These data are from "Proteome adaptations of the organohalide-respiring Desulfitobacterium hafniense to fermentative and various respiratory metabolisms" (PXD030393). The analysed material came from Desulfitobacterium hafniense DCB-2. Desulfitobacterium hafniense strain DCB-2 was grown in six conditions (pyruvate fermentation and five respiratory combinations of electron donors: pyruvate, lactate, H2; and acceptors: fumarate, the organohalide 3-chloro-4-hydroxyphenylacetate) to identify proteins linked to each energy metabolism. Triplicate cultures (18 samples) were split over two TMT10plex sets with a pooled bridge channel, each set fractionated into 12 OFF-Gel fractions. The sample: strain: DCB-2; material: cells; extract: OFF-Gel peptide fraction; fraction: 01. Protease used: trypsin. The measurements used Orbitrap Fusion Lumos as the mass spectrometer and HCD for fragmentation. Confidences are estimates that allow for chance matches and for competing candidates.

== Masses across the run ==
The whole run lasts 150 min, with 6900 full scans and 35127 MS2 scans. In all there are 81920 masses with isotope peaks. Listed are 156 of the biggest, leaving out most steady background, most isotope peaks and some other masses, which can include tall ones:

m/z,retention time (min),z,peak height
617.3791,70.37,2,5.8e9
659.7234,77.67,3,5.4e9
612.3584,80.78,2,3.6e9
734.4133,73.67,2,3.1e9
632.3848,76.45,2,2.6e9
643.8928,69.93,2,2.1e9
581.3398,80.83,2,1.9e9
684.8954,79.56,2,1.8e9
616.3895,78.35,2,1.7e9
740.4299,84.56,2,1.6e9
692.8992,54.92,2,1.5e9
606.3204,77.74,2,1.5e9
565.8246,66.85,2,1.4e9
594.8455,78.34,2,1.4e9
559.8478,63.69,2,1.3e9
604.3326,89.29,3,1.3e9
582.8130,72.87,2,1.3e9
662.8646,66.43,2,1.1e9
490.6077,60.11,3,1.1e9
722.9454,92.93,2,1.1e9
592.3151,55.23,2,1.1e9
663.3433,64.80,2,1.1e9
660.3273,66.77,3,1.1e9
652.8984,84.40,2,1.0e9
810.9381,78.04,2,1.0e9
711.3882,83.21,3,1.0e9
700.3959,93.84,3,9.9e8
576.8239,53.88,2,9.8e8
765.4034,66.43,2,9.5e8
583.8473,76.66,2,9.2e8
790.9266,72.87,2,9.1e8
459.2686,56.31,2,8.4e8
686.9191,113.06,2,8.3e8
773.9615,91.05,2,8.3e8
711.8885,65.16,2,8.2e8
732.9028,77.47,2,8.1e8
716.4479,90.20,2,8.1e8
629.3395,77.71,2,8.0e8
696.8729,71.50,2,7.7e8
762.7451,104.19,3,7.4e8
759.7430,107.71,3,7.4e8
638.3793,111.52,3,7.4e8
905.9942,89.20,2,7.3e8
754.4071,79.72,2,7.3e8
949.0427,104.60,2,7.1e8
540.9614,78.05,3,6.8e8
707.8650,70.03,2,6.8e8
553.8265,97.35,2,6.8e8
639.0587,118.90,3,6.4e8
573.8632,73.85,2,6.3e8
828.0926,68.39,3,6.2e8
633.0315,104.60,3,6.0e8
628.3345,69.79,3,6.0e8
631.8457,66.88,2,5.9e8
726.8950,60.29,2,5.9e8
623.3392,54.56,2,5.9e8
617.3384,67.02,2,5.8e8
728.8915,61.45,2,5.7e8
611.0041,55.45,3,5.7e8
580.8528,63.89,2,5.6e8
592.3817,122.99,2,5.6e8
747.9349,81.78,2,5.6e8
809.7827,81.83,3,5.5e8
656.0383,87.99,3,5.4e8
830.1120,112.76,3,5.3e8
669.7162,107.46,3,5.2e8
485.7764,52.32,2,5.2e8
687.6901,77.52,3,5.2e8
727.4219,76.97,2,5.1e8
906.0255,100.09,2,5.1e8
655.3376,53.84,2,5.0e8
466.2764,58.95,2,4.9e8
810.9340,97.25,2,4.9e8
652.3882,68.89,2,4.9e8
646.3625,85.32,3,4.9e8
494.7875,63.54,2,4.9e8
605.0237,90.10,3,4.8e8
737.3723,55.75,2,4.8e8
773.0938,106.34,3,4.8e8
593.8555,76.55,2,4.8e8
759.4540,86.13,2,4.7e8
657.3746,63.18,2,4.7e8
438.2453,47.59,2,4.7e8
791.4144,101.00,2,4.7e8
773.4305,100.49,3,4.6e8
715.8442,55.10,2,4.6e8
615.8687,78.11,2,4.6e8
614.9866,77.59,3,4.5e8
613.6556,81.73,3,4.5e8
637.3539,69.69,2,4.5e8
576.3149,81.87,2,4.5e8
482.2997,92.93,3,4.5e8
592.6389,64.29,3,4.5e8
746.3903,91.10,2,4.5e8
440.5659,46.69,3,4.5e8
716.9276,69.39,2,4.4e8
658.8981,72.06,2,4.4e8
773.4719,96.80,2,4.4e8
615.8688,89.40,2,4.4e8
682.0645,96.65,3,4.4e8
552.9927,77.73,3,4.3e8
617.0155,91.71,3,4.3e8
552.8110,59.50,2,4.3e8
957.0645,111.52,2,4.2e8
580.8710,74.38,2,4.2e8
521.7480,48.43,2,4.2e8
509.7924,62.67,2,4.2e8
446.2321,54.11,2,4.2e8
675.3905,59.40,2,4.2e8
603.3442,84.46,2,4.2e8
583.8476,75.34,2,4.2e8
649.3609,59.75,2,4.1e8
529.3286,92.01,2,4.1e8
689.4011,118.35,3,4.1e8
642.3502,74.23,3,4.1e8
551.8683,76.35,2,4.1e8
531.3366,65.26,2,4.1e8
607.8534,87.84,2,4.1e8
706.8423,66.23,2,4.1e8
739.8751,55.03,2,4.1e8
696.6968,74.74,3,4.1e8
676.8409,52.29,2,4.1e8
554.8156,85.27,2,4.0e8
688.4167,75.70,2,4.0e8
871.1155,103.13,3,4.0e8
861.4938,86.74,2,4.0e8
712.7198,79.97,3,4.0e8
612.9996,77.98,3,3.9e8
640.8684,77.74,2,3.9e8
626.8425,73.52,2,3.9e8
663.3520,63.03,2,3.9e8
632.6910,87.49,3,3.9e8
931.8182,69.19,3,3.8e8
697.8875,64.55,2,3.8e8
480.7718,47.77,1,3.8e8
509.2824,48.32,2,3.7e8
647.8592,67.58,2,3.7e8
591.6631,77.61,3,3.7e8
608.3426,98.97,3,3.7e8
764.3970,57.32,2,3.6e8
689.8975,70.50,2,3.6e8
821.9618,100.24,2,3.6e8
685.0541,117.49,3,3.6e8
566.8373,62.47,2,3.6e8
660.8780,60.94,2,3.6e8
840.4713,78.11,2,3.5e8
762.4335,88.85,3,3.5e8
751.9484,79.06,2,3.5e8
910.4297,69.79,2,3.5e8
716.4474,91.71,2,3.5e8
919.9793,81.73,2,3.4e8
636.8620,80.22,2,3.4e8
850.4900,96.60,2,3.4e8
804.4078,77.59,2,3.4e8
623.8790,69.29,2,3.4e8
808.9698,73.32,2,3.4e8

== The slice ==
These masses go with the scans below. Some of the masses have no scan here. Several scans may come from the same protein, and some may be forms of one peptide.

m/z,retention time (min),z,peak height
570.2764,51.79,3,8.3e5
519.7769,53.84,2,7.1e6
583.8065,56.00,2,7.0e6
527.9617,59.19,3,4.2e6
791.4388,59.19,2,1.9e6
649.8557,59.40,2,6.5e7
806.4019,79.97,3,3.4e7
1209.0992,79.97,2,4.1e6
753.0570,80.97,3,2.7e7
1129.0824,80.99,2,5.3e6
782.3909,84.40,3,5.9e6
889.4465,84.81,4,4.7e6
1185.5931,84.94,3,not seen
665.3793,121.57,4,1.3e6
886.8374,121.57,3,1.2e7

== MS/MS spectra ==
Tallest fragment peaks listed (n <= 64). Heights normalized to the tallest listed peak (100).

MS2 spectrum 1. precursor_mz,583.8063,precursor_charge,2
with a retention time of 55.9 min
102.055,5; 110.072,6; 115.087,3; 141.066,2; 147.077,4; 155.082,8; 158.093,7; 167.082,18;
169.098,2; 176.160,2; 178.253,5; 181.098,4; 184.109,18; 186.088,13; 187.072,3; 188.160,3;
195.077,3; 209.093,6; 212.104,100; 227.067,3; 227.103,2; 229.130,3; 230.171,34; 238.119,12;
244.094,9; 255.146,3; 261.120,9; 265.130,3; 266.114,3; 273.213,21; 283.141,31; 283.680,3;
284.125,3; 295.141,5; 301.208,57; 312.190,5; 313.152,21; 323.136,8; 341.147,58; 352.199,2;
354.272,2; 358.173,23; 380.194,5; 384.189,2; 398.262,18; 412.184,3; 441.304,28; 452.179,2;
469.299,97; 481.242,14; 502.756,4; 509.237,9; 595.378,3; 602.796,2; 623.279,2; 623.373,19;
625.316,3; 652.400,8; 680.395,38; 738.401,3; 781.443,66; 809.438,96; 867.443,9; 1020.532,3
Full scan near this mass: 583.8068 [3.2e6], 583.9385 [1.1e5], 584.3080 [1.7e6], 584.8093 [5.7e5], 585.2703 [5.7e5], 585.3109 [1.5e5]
Explained peaks: 102.055 (imm(E)); 147.077 (y2); 155.082 (int(PG)); 158.093 (int(NA-28)); 169.098 (int(PA)); 184.109 (int(PN-28)); 186.088 (int(NA)); 187.072 (int(GE)); 209.093 (int(EP-18)); 212.104 (int(PN)); 227.103 (int(EP)); 230.171 (cleaved tag); 244.094 (y3-17); 261.120 (y3); 266.114 (int(GEP-18)); 273.213 (a1); 283.141 (int(PNA)); 284.125 (int(GEP)); 301.208 (b1); 341.147 (y4-17); 358.173 (y4); 380.194 (int(PAPGG)); 398.262 (b2); 412.184 (int(EPNA)); 441.304 (a3); 469.299 (b3); 509.237 (int(PAPGGE)); 595.378 (a5); 623.373 (b5); 652.400 (a6); 680.395 (b6); 781.443 (a7); 809.438 (b7); 1020.532 (b9)
Best candidate: (tmt)-APAPGGEPNAG, 99%
Source protein: Extracellular ligand-binding receptor (Dhaf_4926, B8G0I4)

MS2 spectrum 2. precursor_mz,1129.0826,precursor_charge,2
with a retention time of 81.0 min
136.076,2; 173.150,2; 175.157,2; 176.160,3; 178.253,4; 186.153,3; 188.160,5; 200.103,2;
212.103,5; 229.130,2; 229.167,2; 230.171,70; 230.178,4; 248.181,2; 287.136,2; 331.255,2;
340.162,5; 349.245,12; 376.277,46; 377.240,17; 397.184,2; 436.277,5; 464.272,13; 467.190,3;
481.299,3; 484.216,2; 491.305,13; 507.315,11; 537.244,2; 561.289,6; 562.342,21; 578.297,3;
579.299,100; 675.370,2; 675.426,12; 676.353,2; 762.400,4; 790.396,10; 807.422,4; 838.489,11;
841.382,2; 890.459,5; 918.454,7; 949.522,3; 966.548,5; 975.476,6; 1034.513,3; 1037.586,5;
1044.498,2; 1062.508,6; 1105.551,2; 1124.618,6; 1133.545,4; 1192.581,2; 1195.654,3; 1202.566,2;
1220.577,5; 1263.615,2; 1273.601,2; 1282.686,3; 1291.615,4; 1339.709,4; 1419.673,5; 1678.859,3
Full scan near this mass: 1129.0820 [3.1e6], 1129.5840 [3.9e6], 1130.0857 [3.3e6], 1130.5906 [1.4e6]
Explained peaks: 136.076 (imm(Y)); 200.103 (int(AQ)); 212.103 (int(PN)); 230.171 (cleaved tag); 287.136 (int(SAQ)); 340.162 (int(PNQ)); 349.245 (a1); 376.277 (y1); 377.240 (b1); 397.184 (int(PNQG)); 436.277 (a2); 464.272 (b2); 484.216 (int(PNQGS)); 491.305 (y2); 561.289 (b3-18); 562.342 (y3); 579.299 (b3); 675.426 (y4); 676.353 (b4); 762.400 (a5); 790.396 (b5); 838.489 (y5); 890.459 (a6); 918.454 (b6); 949.522 (y6-17); 966.548 (y6); 975.476 (b7); 1034.513 (a8); 1037.586 (y7); 1044.498 (b8-18); 1062.508 (b8); 1105.551 (a9); 1124.618 (y8); 1133.545 (b9); 1192.581 (a10); 1195.654 (y9); 1202.566 (b10-18); 1220.577 (b10); 1263.615 (a11); 1273.601 (b11-18); 1282.686 (y10); 1291.615 (b11); 1339.709 (y11); 1419.673 (b12); 1678.859 (y14)
Best candidate: (tmt)-FSDPNQGSASAQYIADK(tmt), 99%
Source protein: Extracellular ligand-binding receptor (Dhaf_4926, B8G0I4)

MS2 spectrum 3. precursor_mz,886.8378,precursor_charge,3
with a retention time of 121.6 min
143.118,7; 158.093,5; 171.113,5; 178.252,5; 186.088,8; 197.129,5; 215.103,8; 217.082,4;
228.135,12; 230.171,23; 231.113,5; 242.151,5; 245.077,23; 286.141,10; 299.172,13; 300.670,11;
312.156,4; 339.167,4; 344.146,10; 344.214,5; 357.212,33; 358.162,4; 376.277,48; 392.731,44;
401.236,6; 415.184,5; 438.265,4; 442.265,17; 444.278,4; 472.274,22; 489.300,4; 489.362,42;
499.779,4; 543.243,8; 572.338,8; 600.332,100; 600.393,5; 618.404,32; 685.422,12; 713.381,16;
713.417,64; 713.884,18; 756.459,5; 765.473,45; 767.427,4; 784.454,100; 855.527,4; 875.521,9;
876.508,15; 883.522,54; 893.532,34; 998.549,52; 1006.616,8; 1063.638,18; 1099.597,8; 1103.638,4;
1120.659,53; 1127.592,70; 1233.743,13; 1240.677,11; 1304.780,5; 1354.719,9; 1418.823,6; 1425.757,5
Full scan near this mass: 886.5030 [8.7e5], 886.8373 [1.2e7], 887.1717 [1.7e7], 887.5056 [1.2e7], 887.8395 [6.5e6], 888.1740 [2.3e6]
Explained peaks: 143.118 (int(AV-28)); 158.093 (int(NA-28)); 171.113 (int(AV)); 186.088 (int(NA)); 215.103 (int(VD)); 217.082 (int(DE-28)); 228.135 (int(IN)); 230.171 (cleaved tag); 242.151 (int(QI)); 245.077 (int(DE)); 286.141 (int(AVD)); 299.172 (int(INA)); 344.146 (int(VDE)); 344.214 (b1); 358.162 (int(DEI)); 376.277 (y1); 401.236 (b2); 415.184 (int(AVDE)); 438.265 (y5-18^2); 444.278 (a3); 472.274 (b3); 489.362 (y2); 572.338 (a4); 600.332 (b4); 600.393 (y3-18); 618.404 (y3); 685.422 (a5); 713.417 (b5); 756.459 (a6); 765.473 (y4); 767.427 (b6-17); 784.454 (b6); 855.527 (a7); 875.521 (y5-18); 876.508 (y5-17); 883.522 (b7); 893.532 (y5); 998.549 (b8); 1006.616 (y6); 1063.638 (y7); 1099.597 (a9); 1103.638 (y8-17); 1120.659 (y8); 1127.592 (b9); 1233.743 (y9); 1240.677 (b10); 1304.780 (y10); 1354.719 (b11); 1418.823 (y11); 1425.757 (b12)
Best candidate: (tmt)-NGAQIAVDEINALGGIQFELK(tmt), 99%
Source protein: Extracellular ligand-binding receptor (Dhaf_4926, B8G0I4)

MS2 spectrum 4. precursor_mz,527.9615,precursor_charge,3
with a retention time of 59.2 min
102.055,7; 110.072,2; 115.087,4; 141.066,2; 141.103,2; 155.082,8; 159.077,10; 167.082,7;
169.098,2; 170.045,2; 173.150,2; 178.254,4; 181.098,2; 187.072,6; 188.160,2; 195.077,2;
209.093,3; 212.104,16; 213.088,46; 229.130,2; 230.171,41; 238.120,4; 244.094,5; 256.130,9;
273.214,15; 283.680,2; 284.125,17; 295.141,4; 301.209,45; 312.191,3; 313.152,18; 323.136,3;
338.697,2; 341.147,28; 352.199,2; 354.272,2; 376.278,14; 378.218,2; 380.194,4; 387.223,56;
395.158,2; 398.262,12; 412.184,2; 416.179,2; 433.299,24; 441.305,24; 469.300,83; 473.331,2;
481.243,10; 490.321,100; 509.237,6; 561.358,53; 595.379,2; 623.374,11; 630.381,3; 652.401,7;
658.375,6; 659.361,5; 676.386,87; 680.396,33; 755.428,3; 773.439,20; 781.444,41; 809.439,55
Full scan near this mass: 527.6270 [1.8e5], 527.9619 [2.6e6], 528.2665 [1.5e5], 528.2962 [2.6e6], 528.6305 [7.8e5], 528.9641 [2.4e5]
Relative to scan 1, the neutral mass is about 415.26 Da heavier. Recurring here: that scan's b1, b2, b3, b5, b6 and b7. Shifted by that mass: that scan's y3 to 676.386 (y5 here), y4 to 773.439 (y6 here).
Explained peaks: 102.055 (imm(E)); 141.103 (int(PA-28)); 155.082 (int(PG)); 159.077 (int(GE-28)); 169.098 (int(PA)); 187.072 (int(GE)); 212.104 (int(PGG)); 213.088 (int(PN(deam))); 230.171 (cleaved tag); 244.094 (int(GGE)); 273.214 (a1); 284.125 (int(GEP)); 301.209 (b1); 338.697 (y5^2); 341.147 (int(PGGE)); 376.278 (y1); 380.194 (int(PAPGG)); 387.223 (y6^2); 398.262 (b2); 433.299 (y2); 441.305 (a3); 469.300 (b3); 490.321 (y3); 509.237 (int(PAPGGE)); 561.358 (y4); 595.379 (a5); 623.374 (b5); 652.401 (a6); 659.361 (y5-17); 676.386 (y5); 680.396 (b6); 773.439 (y6); 781.444 (a7); 809.439 (b7)
Best candidate: (tmt)-APAPGGEPN(deam)AGGK(tmt), 99%
Source protein: Extracellular ligand-binding receptor (Dhaf_4926, B8G0I4)

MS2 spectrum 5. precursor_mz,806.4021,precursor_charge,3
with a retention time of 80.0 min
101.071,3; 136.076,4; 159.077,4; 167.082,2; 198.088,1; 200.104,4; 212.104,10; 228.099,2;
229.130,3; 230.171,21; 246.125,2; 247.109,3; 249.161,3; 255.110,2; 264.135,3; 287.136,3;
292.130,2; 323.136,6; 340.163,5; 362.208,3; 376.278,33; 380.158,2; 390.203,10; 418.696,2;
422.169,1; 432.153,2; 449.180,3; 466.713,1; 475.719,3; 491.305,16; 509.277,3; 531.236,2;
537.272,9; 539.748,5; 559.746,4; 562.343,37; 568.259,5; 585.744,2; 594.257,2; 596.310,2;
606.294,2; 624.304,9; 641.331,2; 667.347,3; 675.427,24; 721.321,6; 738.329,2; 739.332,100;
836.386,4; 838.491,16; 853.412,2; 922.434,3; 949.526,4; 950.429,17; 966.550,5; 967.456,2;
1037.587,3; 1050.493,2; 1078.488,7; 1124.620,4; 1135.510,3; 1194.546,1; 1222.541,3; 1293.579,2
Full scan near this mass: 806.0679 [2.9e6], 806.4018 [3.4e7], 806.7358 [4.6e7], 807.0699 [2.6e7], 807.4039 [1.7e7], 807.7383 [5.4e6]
Against scan 2, the neutral mass is about 160.03 Da heavier. The peaks in common include that scan's y1, y2, y3, y4, y5, y6, y7 and y8. Shifted by that mass: scan 2's b1 to 537.272 (b2 here), b2 to 624.304 (b3 here), b3 to 739.332 (b4 here), b4 to 836.386 (b5 here), b5 to 950.429 (b6 here).
Explained peaks: 101.071 (imm(Q)); 136.076 (imm(Y)); 159.077 (int(SA)); 200.104 (int(AQ)); 212.104 (int(PN)); 230.171 (cleaved tag); 264.135 (int(QY-28)); 287.136 (int(SAQ)); 292.130 (int(QY)); 340.163 (int(PNQ)); 362.208 (a1); 376.278 (y1); 390.203 (b1); 491.305 (y2); 509.277 (a2); 537.272 (b2); 562.343 (y3); 596.310 (a3); 606.294 (b3-18); 624.304 (b3); 675.427 (y4); 721.321 (b4-18); 739.332 (b4); 836.386 (b5); 838.491 (y5); 922.434 (a6); 949.526 (y6-17); 950.429 (b6); 966.550 (y6); 1037.587 (y7); 1050.493 (a7); 1078.488 (b7); 1124.620 (y8); 1135.510 (b8); 1194.546 (a9); 1222.541 (b9); 1293.579 (b10)
Best candidate: (tmt)-C(cam)FSDPNQGSASAQYIADK(tmt), 99%
Source protein: Extracellular ligand-binding receptor (Dhaf_4926, B8G0I4)

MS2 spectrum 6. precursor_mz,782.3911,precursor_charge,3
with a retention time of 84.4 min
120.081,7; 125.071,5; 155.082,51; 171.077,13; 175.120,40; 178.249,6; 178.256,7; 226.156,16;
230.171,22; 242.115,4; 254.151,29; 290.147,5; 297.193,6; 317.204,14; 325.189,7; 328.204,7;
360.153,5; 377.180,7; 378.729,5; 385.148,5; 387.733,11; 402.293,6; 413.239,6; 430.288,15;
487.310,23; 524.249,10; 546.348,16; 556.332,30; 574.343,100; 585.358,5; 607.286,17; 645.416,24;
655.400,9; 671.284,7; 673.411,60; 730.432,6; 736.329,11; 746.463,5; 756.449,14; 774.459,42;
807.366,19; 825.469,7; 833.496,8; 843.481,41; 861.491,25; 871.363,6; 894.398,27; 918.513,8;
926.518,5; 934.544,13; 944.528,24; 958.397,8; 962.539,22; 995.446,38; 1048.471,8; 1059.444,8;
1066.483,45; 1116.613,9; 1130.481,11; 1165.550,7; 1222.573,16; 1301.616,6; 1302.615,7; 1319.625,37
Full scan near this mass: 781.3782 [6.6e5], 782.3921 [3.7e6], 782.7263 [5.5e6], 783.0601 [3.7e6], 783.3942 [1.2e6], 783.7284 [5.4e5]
Explained peaks: 120.081 (imm(F)); 155.082 (int(PG)); 175.120 (y1); 230.171 (cleaved tag); 254.151 (int(PGV)); 290.147 (y2); 317.204 (b1); 325.189 (int(PGVA)); 360.153 (y3-17); 377.180 (y3); 402.293 (a2); 430.288 (b2); 487.310 (b3); 524.249 (y4); 546.348 (a4); 556.332 (b4-18); 574.343 (b4); 607.286 (y5-64); 645.416 (a5); 655.400 (b5-18); 671.284 (y5); 673.411 (b5); 736.329 (y6-64); 746.463 (a6); 756.449 (b6-18); 774.459 (b6); 807.366 (y7-64); 833.496 (a7); 843.481 (b7-18); 861.491 (b7); 871.363 (y7); 894.398 (y8-64); 934.544 (a8); 944.528 (b8-18); 958.397 (y8); 962.539 (b8); 995.446 (y9-64); 1059.444 (y9); 1066.483 (y10-64); 1116.613 (b10); 1130.481 (y10); 1165.550 (y11-64); 1222.573 (y12-64); 1319.625 (y13-64)
Best candidate: (tmt)-SLGSVTSTPGVATSAEM(ox)FSDR, 99%
Source protein: Extracellular ligand-binding receptor (Dhaf_4926, B8G0I4)

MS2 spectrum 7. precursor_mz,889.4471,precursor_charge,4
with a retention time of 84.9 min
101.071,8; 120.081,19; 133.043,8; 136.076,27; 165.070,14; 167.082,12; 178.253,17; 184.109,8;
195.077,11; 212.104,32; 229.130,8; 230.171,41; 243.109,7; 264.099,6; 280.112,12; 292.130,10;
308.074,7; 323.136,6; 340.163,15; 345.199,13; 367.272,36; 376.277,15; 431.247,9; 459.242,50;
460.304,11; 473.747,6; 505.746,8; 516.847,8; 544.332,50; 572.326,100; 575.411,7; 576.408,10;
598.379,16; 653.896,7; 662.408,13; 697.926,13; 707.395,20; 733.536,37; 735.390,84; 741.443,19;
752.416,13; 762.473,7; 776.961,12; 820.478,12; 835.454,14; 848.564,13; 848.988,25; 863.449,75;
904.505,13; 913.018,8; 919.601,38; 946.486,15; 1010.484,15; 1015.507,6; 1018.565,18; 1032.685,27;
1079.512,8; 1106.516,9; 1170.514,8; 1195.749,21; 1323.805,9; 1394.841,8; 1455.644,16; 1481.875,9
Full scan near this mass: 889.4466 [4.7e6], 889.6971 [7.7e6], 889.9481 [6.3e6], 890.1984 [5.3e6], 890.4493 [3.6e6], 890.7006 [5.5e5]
Explained peaks: 101.071 (imm(Q)); 120.081 (imm(F)); 133.043 (imm(C(cam))); 136.076 (imm(Y)); 184.109 (int(PN-28)); 212.104 (int(PN)); 230.171 (cleaved tag); 243.109 (int(NQ)); 292.130 (int(YQ)); 308.074 (int(M(ox)C(cam))); 340.163 (int(PNQ)); 345.199 (b1); 367.272 (y2^2); 376.277 (y1); 431.247 (a2); 459.242 (b2); 460.304 (y4^2); 516.847 (y5^2); 544.332 (a3); 572.326 (b3); 598.379 (y6^2); 653.896 (y7-17^2); 662.408 (y7^2); 697.926 (y8^2); 707.395 (a4); 733.536 (y2); 735.390 (b4); 741.443 (y9^2); 776.961 (y10^2); 820.478 (y11^2); 835.454 (a5); 848.564 (y3); 848.988 (y12^2); 863.449 (b5); 904.505 (y13-17^2); 913.018 (y13^2); 919.601 (y4); 946.486 (b6-64); 1010.484 (b6); 1018.565 (y15^2); 1032.685 (y5); 1106.516 (b7-64); 1170.514 (b7); 1195.749 (y6); 1323.805 (y7); 1394.841 (y8); 1455.644 (b10-64); 1481.875 (y9)
Best candidate: (tmt)-DNIYQM(ox)C(cam)FSDPNQGSASAQYIADK(tmt)K(tmt), 99%
Source protein: Extracellular ligand-binding receptor (Dhaf_4926, B8G0I4)

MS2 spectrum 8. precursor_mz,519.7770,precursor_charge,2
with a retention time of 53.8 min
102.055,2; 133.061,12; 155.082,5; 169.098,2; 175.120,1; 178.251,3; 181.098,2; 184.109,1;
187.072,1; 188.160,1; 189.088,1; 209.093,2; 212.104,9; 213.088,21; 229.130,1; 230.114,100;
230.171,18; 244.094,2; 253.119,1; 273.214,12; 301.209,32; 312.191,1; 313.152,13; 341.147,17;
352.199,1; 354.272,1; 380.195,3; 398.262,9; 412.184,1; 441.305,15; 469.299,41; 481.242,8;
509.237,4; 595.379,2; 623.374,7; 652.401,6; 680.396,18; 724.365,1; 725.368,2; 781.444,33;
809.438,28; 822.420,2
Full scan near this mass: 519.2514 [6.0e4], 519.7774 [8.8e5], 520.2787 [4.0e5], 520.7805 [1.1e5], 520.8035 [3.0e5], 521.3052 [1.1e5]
Against scan 1, the neutral mass is about 128.06 Da lighter. The peaks in common include that scan's b1, b2, b3, b5, b6 and b7. Shifted by that mass: that scan's y3 to 133.061 (y1 here), y4 to 230.114 (y2 here).
Explained peaks: 102.055 (imm(E)); 133.061 (y1); 155.082 (int(PG)); 169.098 (int(PA)); 187.072 (int(GE)); 212.104 (y2-18); 213.088 (y2-17); 230.114 (y2); 230.171 (cleaved tag); 244.094 (int(GGE)); 273.214 (a1); 301.209 (b1); 341.147 (y3-18); 380.195 (int(PAPGG)); 398.262 (b2); 441.305 (a3); 469.299 (b3); 509.237 (int(PAPGGE)); 595.379 (a5); 623.374 (b5); 652.401 (a6); 680.396 (b6); 781.444 (a7); 809.438 (b7)
Best candidate: (tmt)-APAPGGEPN, 99%
Source protein: Extracellular ligand-binding receptor (Dhaf_4926, B8G0I4)

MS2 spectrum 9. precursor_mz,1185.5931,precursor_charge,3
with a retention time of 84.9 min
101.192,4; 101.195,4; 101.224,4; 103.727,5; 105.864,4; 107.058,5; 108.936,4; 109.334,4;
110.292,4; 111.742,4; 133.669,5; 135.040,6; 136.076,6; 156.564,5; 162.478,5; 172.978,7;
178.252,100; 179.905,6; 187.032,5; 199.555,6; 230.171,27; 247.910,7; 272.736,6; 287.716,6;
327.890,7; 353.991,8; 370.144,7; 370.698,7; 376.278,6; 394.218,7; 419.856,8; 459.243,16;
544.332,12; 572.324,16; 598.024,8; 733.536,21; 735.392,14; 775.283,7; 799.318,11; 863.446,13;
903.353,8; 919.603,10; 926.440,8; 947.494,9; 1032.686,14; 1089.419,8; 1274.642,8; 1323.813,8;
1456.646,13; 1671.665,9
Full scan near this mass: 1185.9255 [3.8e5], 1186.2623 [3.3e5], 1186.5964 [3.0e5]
Same neutral mass as scan 7, in a different charge state and at about the same time. The peaks in common include that scan's b3, b4, b5, y1, y2, y4, y5 and y7.
Explained peaks: 136.076 (imm(Y)); 230.171 (cleaved tag); 376.278 (y1); 459.243 (b2); 544.332 (a3); 572.324 (b3); 733.536 (y2); 735.392 (b4); 863.446 (b5); 919.603 (y4); 1032.686 (y5); 1323.813 (y7)
Best candidate: (tmt)-DNIYQM(ox)C(cam)FSDPNQGSASAQYIADK(tmt)K(tmt), 90%
Source protein: Extracellular ligand-binding receptor (Dhaf_4926, B8G0I4)

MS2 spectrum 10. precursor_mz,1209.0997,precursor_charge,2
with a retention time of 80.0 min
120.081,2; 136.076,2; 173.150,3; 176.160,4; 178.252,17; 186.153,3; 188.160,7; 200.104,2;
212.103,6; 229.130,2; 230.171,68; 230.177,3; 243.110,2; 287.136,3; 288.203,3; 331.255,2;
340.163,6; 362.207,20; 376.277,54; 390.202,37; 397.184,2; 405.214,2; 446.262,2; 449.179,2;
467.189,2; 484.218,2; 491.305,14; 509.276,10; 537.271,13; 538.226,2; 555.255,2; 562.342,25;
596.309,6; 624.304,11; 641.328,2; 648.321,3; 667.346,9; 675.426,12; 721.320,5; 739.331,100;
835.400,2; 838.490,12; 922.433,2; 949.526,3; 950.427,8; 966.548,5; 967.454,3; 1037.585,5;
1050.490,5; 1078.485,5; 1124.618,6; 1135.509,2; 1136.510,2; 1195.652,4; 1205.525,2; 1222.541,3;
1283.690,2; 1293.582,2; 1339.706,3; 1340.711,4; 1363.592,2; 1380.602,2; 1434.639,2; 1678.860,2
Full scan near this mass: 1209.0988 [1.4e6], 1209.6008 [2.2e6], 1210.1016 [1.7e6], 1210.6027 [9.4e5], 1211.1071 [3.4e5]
Same neutral mass as scan 5, in a different charge state and at about the same time. The peaks in common include that scan's y1, y2, y3, y4, y5, y6, y7 and y8.
Explained peaks: 120.081 (imm(F)); 136.076 (imm(Y)); 200.104 (int(AQ)); 212.103 (int(PN)); 230.171 (cleaved tag); 243.110 (int(NQ)); 287.136 (int(SAQ)); 340.163 (int(PNQ)); 362.207 (a1); 376.277 (y1); 390.202 (b1); 397.184 (int(PNQG)); 405.214 (int(QYI)); 484.218 (int(PNQGS)); 491.305 (y2); 509.276 (a2); 537.271 (b2); 555.255 (int(PNQGSA)); 562.342 (y3); 596.309 (a3); 624.304 (b3); 675.426 (y4); 721.320 (b4-18); 739.331 (b4); 838.490 (y5); 922.433 (a6); 949.526 (y6-17); 950.427 (b6); 966.548 (y6); 1037.585 (y7); 1050.490 (a7); 1078.485 (b7); 1124.618 (y8); 1135.509 (b8); 1136.510 (b8 isotope); 1195.652 (y9); 1222.541 (b9); 1293.582 (b10); 1339.706 (y11); 1340.711 (y11 isotope); 1363.592 (b11-17); 1380.602 (b11); 1678.860 (y14)
Best candidate: (tmt)-C(cam)FSDPNQGSASAQYIADK(tmt), 99%
Source protein: Extracellular ligand-binding receptor (Dhaf_4926, B8G0I4)

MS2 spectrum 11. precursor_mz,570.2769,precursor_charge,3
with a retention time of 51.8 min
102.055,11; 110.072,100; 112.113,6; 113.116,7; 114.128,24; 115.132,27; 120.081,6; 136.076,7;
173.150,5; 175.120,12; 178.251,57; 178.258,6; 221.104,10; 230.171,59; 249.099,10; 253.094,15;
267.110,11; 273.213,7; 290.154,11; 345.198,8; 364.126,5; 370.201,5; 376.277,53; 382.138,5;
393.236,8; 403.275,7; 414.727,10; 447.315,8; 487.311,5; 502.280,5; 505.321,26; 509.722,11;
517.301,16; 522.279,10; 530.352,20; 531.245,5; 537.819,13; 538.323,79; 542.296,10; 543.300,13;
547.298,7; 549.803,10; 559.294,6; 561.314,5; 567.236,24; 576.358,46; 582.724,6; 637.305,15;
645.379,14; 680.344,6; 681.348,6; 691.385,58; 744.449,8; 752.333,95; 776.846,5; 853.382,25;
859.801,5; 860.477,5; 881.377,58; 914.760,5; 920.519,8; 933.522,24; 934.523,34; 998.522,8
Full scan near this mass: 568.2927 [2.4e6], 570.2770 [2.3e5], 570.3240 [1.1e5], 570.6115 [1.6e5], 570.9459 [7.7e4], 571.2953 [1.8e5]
Explained peaks: 102.055 (imm(E)); 110.072 (imm(H)); 136.076 (imm(Y)); 230.171 (cleaved tag); 249.099 (int(EH-18)); 253.094 (int(HD)); 267.110 (int(EH)); 364.126 (int(DEH-18)); 376.277 (y1); 382.138 (int(DEH)); 393.236 (b1); 414.727 (y5^2); 487.311 (y2-18); 505.321 (y2); 509.722 (b6^2); 522.279 (b2); 567.236 (b7^2); 576.358 (y3); 637.305 (b3); 691.385 (y4); 752.333 (b4); 853.382 (a5); 881.377 (b5)
Best candidate: (tmt)-YEDDEHDAEK(tmt), 99%
Source protein: Extracellular ligand-binding receptor (Dhaf_4926, B8G0I4)

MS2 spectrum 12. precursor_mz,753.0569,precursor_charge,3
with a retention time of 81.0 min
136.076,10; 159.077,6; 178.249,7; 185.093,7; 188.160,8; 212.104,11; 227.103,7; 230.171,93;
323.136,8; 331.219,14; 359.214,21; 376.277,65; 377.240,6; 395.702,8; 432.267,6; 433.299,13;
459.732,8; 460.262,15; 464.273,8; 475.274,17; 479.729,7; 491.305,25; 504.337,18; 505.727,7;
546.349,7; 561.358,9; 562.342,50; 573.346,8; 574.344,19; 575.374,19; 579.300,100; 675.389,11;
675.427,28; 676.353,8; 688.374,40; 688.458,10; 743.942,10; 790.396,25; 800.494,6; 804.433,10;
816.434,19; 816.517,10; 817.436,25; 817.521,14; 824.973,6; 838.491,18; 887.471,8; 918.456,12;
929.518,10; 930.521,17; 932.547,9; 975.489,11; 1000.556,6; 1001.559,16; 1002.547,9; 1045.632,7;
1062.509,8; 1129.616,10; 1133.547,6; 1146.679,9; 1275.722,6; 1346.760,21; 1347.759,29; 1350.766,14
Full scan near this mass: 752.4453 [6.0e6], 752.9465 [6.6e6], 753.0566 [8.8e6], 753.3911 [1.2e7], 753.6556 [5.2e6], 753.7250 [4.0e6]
The same neutral mass as scan 2, at another charge and at about the same time. The peaks in common include scan 2's b6, b8, b9, y1, y2, y3, y4 and y5.
Explained peaks: 136.076 (imm(Y)); 230.171 (cleaved tag); 376.277 (y1); 377.240 (b1); 464.273 (b2); 491.305 (y2); 562.342 (y3); 579.300 (b3); 675.427 (y4); 676.353 (b4); 790.396 (b5); 838.491 (y5); 918.456 (b6); 1062.509 (b8); 1133.547 (b9)
Best candidate: (tmt)-FSDPNQGSASAQYIADK(tmt), 99%
Source protein: Extracellular ligand-binding receptor (Dhaf_4926, B8G0I4)

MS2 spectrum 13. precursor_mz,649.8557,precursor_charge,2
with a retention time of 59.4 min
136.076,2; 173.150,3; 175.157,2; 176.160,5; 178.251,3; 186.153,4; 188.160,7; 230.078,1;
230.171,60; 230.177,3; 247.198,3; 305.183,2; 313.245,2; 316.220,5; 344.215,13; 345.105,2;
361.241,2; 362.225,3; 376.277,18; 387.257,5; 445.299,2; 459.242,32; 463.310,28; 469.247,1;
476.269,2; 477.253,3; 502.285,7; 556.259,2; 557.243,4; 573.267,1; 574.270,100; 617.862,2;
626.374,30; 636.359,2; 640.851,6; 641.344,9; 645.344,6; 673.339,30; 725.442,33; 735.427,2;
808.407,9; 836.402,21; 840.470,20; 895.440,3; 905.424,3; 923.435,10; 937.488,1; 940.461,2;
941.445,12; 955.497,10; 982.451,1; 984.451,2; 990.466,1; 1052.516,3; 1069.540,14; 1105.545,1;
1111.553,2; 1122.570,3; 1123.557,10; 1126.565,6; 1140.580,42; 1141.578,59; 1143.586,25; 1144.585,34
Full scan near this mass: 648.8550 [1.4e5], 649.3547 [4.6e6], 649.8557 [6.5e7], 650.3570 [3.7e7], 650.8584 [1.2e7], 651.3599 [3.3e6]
Explained peaks: 136.076 (imm(Y)); 230.171 (cleaved tag); 316.220 (a1); 344.215 (b1); 376.277 (y1); 445.299 (y2-18); 459.242 (b2); 463.310 (y2); 469.247 (y6-18^2); 556.259 (b3-18); 557.243 (b3-17); 574.270 (b3); 626.374 (y3); 640.851 (precursor-18^2); 641.344 (precursor-17^2); 645.344 (a4); 673.339 (b4); 725.442 (y4); 808.407 (a5); 836.402 (b5); 840.470 (y5); 895.440 (a6); 905.424 (b6-18); 923.435 (b6); 937.488 (y6-18); 955.497 (y6)
Best candidate: (tmt)-NDDVYSK(tmt), 99%
Source protein: Extracellular ligand-binding receptor (Dhaf_4926, B8G0I4)

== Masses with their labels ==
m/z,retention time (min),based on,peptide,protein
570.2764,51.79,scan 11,(tmt)-YEDDEHDAEK(tmt),Extracellular ligand-binding receptor (B8G0I4)
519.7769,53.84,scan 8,(tmt)-APAPGGEPN,Extracellular ligand-binding receptor (B8G0I4)
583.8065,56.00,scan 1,(tmt)-APAPGGEPNAG,Extracellular ligand-binding receptor (B8G0I4)
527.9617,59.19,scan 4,(tmt)-APAPGGEPN(deam)AGGK(tmt),Extracellular ligand-binding receptor (B8G0I4)
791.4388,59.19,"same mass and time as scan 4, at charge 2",(tmt)-APAPGGEPN(deam)AGGK(tmt),Extracellular ligand-binding receptor (B8G0I4)
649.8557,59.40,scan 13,(tmt)-NDDVYSK(tmt),Extracellular ligand-binding receptor (B8G0I4)
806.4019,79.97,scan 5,(tmt)-C(cam)FSDPNQGSASAQYIADK(tmt),Extracellular ligand-binding receptor (B8G0I4)
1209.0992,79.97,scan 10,(tmt)-C(cam)FSDPNQGSASAQYIADK(tmt),Extracellular ligand-binding receptor (B8G0I4)
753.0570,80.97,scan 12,(tmt)-FSDPNQGSASAQYIADK(tmt),Extracellular ligand-binding receptor (B8G0I4)
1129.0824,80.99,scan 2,(tmt)-FSDPNQGSASAQYIADK(tmt),Extracellular ligand-binding receptor (B8G0I4)
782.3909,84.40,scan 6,(tmt)-SLGSVTSTPGVATSAEM(ox)FSDR,Extracellular ligand-binding receptor (B8G0I4)
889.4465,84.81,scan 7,(tmt)-DNIYQM(ox)C(cam)FSDPNQGSASAQYIADK(tmt)K(tmt),Extracellular ligand-binding receptor (B8G0I4)
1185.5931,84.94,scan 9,(tmt)-DNIYQM(ox)C(cam)FSDPNQGSASAQYIADK(tmt)K(tmt),Extracellular ligand-binding receptor (B8G0I4)
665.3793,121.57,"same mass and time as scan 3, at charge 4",(tmt)-NGAQIAVDEINALGGIQFELK(tmt),Extracellular ligand-binding receptor (B8G0I4)
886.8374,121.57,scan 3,(tmt)-NGAQIAVDEINALGGIQFELK(tmt),Extracellular ligand-binding receptor (B8G0I4)

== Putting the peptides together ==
- Scans 1, 2, 3, 4, 5, 6, 7, 8, 9, 10, 11, 12 and 13: 10 peptides of Extracellular ligand-binding receptor (Dhaf_4926, B8G0I4). These scans cover residues 27-39, 68-98, 114-134, 152-176 and 187-193 of its 396 residues.